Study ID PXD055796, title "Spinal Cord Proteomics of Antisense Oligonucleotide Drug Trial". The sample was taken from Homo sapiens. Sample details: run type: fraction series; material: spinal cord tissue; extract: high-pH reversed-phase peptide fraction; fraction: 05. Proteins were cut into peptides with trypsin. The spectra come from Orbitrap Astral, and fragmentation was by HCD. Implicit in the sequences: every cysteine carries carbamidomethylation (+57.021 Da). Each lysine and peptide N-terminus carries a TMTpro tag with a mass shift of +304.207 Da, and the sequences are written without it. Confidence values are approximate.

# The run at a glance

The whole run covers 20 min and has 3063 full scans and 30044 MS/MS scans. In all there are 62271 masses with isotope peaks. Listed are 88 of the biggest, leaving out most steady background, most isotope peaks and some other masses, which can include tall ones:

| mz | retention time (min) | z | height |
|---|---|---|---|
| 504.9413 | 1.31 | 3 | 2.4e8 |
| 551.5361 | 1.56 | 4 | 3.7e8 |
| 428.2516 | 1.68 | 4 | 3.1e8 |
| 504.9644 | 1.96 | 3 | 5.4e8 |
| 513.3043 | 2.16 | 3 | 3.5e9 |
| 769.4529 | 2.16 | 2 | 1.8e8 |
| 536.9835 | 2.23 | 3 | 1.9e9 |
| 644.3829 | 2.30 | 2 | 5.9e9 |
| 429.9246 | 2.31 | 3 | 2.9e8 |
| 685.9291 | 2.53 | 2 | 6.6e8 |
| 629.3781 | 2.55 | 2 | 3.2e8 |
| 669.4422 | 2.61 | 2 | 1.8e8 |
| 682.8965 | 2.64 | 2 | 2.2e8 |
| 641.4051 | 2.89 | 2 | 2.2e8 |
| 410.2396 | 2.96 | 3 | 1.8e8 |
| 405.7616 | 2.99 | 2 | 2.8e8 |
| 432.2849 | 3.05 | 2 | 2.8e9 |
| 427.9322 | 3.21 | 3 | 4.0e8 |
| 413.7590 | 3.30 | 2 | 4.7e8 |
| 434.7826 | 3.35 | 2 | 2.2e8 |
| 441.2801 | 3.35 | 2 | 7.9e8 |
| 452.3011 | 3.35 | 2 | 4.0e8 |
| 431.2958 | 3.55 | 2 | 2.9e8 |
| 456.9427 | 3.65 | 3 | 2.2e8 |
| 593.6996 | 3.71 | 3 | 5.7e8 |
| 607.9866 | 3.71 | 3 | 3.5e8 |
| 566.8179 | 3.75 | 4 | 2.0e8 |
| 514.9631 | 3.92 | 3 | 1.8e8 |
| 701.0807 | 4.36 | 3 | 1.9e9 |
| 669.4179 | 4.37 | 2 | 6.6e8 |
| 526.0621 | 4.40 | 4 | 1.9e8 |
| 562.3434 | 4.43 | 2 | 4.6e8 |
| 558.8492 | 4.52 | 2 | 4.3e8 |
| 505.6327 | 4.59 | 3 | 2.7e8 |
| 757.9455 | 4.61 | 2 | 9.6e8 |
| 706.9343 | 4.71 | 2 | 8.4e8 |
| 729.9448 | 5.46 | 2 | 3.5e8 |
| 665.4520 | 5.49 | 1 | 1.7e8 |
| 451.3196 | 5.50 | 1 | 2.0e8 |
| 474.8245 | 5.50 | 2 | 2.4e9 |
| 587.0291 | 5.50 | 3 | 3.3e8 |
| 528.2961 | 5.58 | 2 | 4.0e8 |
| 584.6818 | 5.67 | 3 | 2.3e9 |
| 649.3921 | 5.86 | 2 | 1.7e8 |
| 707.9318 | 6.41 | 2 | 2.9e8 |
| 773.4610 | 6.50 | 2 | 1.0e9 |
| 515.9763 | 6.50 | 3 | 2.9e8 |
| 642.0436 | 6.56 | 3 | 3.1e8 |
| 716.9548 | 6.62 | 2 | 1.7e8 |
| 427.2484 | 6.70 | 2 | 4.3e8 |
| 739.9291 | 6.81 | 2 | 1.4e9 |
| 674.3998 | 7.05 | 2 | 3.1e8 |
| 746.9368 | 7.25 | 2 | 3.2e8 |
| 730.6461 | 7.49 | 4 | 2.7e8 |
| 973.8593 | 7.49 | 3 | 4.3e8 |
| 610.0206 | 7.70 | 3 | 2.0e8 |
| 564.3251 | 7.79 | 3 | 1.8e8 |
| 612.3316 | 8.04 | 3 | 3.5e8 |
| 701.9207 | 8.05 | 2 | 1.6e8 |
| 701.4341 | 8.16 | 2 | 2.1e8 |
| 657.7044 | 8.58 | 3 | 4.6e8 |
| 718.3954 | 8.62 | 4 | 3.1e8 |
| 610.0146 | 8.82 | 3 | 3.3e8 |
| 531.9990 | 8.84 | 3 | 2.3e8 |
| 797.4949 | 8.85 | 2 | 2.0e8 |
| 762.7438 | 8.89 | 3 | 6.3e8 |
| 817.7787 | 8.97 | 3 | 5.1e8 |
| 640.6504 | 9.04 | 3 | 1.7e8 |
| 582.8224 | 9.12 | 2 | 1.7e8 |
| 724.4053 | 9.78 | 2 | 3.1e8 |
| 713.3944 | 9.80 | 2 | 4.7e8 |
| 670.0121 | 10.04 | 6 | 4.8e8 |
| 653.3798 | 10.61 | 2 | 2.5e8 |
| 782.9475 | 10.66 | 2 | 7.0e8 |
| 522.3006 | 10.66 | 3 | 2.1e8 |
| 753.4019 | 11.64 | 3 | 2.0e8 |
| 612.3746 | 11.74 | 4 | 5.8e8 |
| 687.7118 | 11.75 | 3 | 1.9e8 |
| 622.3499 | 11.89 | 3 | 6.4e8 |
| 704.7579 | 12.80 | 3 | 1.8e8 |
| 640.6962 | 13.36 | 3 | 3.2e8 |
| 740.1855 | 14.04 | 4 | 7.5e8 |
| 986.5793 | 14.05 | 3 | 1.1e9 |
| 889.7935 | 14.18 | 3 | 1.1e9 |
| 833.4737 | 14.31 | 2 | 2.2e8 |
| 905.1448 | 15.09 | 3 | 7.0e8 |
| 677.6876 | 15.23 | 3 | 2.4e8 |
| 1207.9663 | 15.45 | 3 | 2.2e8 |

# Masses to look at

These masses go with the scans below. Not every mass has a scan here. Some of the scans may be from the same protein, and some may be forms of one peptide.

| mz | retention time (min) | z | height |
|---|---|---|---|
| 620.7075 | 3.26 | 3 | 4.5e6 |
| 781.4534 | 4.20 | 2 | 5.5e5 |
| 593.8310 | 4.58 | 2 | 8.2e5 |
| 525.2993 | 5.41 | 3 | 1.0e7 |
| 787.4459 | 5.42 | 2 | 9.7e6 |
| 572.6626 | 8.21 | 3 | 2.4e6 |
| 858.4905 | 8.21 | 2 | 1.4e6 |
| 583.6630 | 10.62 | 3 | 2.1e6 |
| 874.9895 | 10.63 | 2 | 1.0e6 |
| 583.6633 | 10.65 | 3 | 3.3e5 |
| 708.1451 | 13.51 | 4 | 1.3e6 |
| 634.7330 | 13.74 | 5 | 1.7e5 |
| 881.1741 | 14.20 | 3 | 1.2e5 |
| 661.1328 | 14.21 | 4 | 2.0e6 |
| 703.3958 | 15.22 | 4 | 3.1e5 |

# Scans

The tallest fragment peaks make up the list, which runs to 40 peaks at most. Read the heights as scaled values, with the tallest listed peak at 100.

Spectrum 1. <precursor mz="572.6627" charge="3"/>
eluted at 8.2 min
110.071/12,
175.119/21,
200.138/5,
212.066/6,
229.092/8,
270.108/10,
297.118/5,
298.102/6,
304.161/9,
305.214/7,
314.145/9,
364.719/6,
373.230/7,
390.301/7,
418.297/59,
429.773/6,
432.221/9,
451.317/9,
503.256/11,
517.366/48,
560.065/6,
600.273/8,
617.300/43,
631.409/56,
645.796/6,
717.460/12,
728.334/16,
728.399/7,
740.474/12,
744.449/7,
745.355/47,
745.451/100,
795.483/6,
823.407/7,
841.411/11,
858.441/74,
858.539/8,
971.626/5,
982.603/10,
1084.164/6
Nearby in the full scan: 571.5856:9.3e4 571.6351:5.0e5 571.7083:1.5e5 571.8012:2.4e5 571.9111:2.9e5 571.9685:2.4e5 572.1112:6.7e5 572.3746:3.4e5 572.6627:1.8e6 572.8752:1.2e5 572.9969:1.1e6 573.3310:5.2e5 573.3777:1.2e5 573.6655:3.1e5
Call: LVNNILQNAQER
Estimated probability: 99%
From: SNARE-associated protein Snapin (SNAPIN, O95295)
Fragment matches: 175.119: y1, 229.092: internal NN, 304.161: y2, 305.214: intact tag, 314.145: internal QNA, 390.301: a1, 418.297: b1, 432.221: y3, 503.256: y4, 517.366: b2, 600.273: y5-NH3, 617.300: y5, 631.409: b3, 717.460: a4, 728.334: y6-NH3, 745.355: y6, 745.451: b4, 841.411: y7-NH3, 858.441: y7, 858.539: b5, 971.626: b6

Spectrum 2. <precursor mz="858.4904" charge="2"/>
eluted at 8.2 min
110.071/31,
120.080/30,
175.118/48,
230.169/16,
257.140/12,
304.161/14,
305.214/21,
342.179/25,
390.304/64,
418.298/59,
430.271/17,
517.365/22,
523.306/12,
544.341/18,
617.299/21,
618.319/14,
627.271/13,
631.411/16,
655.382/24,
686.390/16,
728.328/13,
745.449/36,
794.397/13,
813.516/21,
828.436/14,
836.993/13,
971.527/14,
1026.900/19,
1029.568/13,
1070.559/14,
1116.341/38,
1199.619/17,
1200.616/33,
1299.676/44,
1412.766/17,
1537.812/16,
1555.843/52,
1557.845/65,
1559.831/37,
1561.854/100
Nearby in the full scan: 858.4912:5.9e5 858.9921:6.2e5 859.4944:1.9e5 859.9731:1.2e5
Same neutral mass as scan 1, in a different charge state and at about the same time. Shared peaks include that scan's b1, b2, b3, b4, y1, y2 and y5.
Call: LVNNILQNAQER
Estimated probability: 99%
From: SNARE-associated protein Snapin (SNAPIN, O95295)
Fragment matches: 175.118: y1, 304.161: y2, 305.214: intact tag, 342.179: internal NNI, 390.304: a1, 418.298: b1, 517.365: b2, 617.299: y5, 631.411: b3, 728.328: y6-NH3, 745.449: b4, 971.527: y8, 1199.619: y10

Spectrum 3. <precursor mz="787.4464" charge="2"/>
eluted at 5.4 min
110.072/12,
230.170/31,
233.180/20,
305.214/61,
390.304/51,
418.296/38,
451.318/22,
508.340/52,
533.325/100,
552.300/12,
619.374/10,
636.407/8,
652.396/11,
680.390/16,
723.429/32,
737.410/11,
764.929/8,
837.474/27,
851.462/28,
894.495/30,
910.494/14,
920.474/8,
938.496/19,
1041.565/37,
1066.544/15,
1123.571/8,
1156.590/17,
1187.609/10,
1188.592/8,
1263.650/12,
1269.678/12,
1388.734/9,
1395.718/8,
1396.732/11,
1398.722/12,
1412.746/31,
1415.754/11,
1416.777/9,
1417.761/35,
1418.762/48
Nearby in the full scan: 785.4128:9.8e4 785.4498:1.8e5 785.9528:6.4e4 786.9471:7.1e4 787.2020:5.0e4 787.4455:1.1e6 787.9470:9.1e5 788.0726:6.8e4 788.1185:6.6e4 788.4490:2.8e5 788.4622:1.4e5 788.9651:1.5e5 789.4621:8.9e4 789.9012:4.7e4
Call: LDFGNSQGK
Estimated probability: 99%
From: Gamma-glutamylcyclotransferase (GGCT, O75223)
Fragment matches: 305.214: intact tag, 390.304: a1, 418.296: b1, 451.318: y1, 508.340: y2, 533.325: b2, 619.374: y3-NH3, 636.407: y3, 652.396: a3, 680.390: b3, 723.429: y4, 737.410: b4, 837.474: y5, 851.462: b5, 894.495: y6, 910.494: a6, 920.474: b6-H2O, 938.496: b6, 1041.565: y7, 1066.544: b7, 1123.571: b8, 1156.590: y8

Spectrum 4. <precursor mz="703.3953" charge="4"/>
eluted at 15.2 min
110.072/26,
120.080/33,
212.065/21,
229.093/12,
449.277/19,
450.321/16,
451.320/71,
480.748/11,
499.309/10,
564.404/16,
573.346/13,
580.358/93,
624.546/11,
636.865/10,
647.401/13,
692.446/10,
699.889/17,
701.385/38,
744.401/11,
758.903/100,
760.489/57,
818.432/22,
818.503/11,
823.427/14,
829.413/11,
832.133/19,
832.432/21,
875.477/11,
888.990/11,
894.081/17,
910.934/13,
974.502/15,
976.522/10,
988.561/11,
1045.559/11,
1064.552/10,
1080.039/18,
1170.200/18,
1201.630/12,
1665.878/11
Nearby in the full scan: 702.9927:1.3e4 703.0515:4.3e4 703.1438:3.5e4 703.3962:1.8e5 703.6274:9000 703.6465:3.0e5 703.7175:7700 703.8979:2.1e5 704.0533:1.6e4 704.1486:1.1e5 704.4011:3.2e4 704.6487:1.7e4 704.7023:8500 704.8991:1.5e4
Call: TQLLHVFEEDFILNNLEK
Estimated probability: 99%
From: DmX-like protein 1 (DMXL1, Q9Y485)
Fragment matches: 110.072: immonium H, 120.080: immonium F, 229.093: internal NN, 449.277: b5 2+, 451.320: y1, 580.358: y2, 636.865: b8 2+, 647.401: b3, 701.385: b9 2+, 758.903: b10 2+, 760.489: b4, 823.427: b11-H2O 2+, 832.432: b11 2+, 888.990: b12 2+

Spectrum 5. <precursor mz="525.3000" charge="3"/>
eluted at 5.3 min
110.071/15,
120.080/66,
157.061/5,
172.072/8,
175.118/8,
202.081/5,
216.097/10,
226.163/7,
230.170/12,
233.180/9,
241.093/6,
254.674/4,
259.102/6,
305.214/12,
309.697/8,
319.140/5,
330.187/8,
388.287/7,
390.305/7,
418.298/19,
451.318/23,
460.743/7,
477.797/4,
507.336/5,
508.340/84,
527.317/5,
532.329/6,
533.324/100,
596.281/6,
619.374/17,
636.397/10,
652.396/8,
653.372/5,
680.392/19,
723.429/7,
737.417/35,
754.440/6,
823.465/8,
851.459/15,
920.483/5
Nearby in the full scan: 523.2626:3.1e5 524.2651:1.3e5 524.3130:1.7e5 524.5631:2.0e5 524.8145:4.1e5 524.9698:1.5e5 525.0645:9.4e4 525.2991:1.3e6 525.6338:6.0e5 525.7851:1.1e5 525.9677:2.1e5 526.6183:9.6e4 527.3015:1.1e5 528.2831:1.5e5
Same neutral mass as scan 3, in a different charge state and at about the same time. The peaks in common include scan 3's b2, b3, b4, b5, y1, y2, y3 and y4.
Call: LDFGNSQGK
Estimated probability: 99%
From: Gamma-glutamylcyclotransferase (GGCT, O75223)
Fragment matches: 120.080: immonium F, 172.072: internal GN, 202.081: internal NS, 216.097: internal SQ, 226.163: y1 2+, 241.093: internal GNS-H2O, 254.674: y2 2+, 259.102: internal GNS, 305.214: intact tag, 319.140: internal FGN, 390.305: a1, 418.298: b1, 451.318: y1, 508.340: y2, 533.324: b2, 619.374: y3-NH3, 636.397: y3, 652.396: a3, 680.392: b3, 723.429: y4, 737.417: b4, 823.465: a5, 851.459: b5, 920.483: b6-H2O

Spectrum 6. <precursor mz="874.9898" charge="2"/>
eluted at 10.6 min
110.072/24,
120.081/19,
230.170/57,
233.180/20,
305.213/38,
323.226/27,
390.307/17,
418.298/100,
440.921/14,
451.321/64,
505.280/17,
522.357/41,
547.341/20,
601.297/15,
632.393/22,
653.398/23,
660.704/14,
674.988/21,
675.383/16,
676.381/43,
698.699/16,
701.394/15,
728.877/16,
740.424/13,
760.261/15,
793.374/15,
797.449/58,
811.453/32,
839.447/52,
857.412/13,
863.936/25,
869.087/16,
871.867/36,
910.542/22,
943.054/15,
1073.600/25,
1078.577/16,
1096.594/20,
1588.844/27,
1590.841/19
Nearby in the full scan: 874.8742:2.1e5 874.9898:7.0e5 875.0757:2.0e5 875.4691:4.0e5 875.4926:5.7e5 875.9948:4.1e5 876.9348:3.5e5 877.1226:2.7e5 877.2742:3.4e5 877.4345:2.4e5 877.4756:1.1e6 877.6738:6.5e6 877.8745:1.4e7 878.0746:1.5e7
Call: LEEYLGSMAK
Estimated probability: 99%
From: Exocyst complex component 7 (EXOC7, Q9UPT5)
Fragment matches: 305.213: intact tag, 390.307: a1, 418.298: b1, 451.321: y1, 522.357: y2, 547.341: b2, 653.398: y3, 676.381: b3, 740.424: y4, 797.449: y5, 811.453: a4, 839.447: b4, 910.542: y6, 1073.600: y7, 1078.577: b7-H2O, 1096.594: b7

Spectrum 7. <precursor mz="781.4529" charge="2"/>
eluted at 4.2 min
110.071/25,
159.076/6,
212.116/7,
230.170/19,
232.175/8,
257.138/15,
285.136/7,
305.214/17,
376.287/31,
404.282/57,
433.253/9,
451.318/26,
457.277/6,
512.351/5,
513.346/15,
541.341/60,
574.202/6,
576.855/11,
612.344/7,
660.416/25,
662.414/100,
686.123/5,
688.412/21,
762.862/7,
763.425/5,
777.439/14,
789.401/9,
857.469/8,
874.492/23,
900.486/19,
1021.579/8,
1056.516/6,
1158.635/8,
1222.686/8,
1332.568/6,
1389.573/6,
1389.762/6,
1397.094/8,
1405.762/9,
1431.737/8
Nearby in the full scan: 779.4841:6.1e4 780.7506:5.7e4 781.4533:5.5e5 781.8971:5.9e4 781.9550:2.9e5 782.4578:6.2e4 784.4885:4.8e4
Call: VHFPDPNK
Estimated probability: 99%
From: NEDD8-conjugating enzyme UBE2F (UBE2F, Q969M7)
Fragment matches: 110.071: immonium H, 257.138: internal HF-CO, 285.136: internal HF, 305.214: intact tag, 376.287: a1, 404.282: b1, 451.318: y1, 513.346: a2, 541.341: b2, 660.416: a3, 662.414: y3, 688.412: b3, 777.439: y4, 857.469: y5-NH3, 874.492: y5, 900.486: b5

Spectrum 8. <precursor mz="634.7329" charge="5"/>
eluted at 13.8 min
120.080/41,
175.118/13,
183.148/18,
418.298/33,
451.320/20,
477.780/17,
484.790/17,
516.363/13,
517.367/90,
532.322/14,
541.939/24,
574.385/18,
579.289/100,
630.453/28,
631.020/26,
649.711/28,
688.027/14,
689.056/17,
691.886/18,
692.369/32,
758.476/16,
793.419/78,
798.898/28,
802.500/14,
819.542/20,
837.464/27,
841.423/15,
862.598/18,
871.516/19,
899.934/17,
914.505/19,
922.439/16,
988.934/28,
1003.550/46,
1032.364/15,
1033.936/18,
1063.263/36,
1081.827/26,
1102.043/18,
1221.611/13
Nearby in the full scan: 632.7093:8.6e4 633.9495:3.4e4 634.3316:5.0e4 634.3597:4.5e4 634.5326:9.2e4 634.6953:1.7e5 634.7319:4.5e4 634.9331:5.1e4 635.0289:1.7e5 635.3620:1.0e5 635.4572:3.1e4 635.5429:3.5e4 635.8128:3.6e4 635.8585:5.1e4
Call: VLGIDSPVSELCSLNINMHHDPFLR isolated at M+2
Estimated probability: 60%
From: DmX-like protein 1 (DMXL1, Q9Y485), if the peptide is right
Fragment matches: 120.080: immonium F, 175.118: y1, 517.367: b2, 532.322: y4, 574.385: b3, 802.500: b5, 871.516: b6-H2O

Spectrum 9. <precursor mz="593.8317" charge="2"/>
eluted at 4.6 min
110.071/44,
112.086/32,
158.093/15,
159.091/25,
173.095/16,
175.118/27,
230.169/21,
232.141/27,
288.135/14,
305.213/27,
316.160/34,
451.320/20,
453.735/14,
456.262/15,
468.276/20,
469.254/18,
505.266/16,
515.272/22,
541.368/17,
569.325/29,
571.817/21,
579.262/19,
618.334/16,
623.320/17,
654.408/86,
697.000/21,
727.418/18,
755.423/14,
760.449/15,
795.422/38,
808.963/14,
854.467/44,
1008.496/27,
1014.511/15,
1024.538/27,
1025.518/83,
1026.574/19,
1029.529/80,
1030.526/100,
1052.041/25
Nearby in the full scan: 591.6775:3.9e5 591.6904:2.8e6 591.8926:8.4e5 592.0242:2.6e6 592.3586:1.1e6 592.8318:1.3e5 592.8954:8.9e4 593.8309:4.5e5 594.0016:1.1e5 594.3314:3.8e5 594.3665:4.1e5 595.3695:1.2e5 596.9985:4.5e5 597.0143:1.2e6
Call: YTWVTGR
Estimated probability: 98%
From: Suppressor of tumorigenicity 7 protein (ST7, Q9NRC1)
Fragment matches: 112.086: immonium R-NH3, 158.093: y1-NH3, 159.091: immonium W, 175.118: y1, 232.141: y2, 305.213: intact tag, 316.160: y3-NH3, 468.276: b1, 569.325: b2, 618.334: y5, 854.467: b4

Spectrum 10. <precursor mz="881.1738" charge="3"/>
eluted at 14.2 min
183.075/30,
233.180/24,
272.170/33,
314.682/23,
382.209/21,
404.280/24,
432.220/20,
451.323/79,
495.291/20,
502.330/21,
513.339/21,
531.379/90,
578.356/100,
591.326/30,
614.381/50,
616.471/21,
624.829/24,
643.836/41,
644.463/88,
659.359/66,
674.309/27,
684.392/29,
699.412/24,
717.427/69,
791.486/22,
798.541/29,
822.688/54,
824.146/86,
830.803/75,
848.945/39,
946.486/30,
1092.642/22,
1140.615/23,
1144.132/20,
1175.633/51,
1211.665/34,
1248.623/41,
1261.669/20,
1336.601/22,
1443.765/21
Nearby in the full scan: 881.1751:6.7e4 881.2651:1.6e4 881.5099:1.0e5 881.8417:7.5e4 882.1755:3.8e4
Call: ILIPGINEAVAAVTEEEHK
Estimated probability: 85%
From: Cytosolic non-specific dipeptidase (CNDP2, Q96KP4)
Fragment matches: 382.209: internal PGIN, 451.323: y1, 531.379: b2, 616.471: a3, 644.463: b3, 659.359: y9 2+, 699.412: y3-H2O, 717.427: y3, 798.541: b5, 1175.633: y7

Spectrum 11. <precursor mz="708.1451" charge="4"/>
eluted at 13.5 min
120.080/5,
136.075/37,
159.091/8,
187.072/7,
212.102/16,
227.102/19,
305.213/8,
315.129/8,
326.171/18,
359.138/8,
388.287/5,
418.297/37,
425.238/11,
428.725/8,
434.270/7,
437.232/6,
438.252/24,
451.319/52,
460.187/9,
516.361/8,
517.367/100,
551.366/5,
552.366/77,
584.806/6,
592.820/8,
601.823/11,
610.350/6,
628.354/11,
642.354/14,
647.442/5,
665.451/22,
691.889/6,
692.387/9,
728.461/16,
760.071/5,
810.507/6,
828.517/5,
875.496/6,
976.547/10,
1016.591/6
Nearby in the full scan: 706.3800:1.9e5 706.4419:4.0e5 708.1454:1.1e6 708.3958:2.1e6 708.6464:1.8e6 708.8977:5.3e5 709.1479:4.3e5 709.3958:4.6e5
Call: LVPNM[Oxidation]TPEVVGEQVTSYLTK
Estimated probability: 99%
From: Cytosolic non-specific dipeptidase (CNDP2, Q96KP4)
Fragment matches: 136.075: immonium Y, 187.072: internal GE, 212.102: internal PN, 227.102: internal PE, 305.213: intact tag, 315.129: internal GEQ, 326.171: internal PEV, 359.138: internal PNM[Oxidation], 418.297: b1, 425.238: internal PEVV, 451.319: y1, 460.187: internal PNM[Oxidation]T, 517.367: b2, 552.366: y2, 647.442: y3-H2O, 665.451: y3, 728.461: b4, 810.507: y4-H2O, 828.517: y4, 875.496: b5, 976.547: b6, 1016.591: y6

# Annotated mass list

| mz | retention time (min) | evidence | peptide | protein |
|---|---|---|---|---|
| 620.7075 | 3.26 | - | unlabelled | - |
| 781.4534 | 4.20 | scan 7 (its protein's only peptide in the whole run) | VHFPDPNK | UBE2F (rests on one peptide) |
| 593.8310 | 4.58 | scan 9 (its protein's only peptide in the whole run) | YTWVTGR | ST7 (rests on one peptide) |
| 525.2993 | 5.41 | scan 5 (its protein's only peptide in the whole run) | LDFGNSQGK | GGCT (rests on one peptide) |
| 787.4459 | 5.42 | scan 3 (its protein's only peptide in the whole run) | LDFGNSQGK | GGCT (rests on one peptide) |
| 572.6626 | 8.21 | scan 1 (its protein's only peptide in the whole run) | LVNNILQNAQER | SNAPIN (rests on one peptide) |
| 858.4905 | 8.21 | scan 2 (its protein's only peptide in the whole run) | LVNNILQNAQER | SNAPIN (rests on one peptide) |
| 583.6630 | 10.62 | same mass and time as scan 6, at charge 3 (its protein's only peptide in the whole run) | LEEYLGSMAK | EXOC7 (rests on one peptide) |
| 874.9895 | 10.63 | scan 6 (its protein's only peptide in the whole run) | LEEYLGSMAK | EXOC7 (rests on one peptide) |
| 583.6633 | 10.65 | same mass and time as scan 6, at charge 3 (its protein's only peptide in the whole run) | LEEYLGSMAK | EXOC7 (rests on one peptide) |
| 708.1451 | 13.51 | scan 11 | LVPNM[Oxidation]TPEVVGEQVTSYLTK | CNDP2 |
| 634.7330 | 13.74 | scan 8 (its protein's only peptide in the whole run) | VLGIDSPVSELCSLNINMHHDPFLR isolated at M+2 (uncertain) | DMXL1, if the peptide is right (rests on one peptide) |
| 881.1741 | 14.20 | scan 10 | ILIPGINEAVAAVTEEEHK | CNDP2 |
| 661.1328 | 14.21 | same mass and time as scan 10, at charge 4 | ILIPGINEAVAAVTEEEHK | CNDP2 |
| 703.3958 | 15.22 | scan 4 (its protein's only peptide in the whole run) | TQLLHVFEEDFILNNLEK | DMXL1 (rests on one peptide) |

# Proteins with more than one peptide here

- Scans 10 and 11: 2 peptides of Cytosolic non-specific dipeptidase (CNDP2, Q96KP4). These scans cover residues 257-275 and 344-363 of its 475 residues.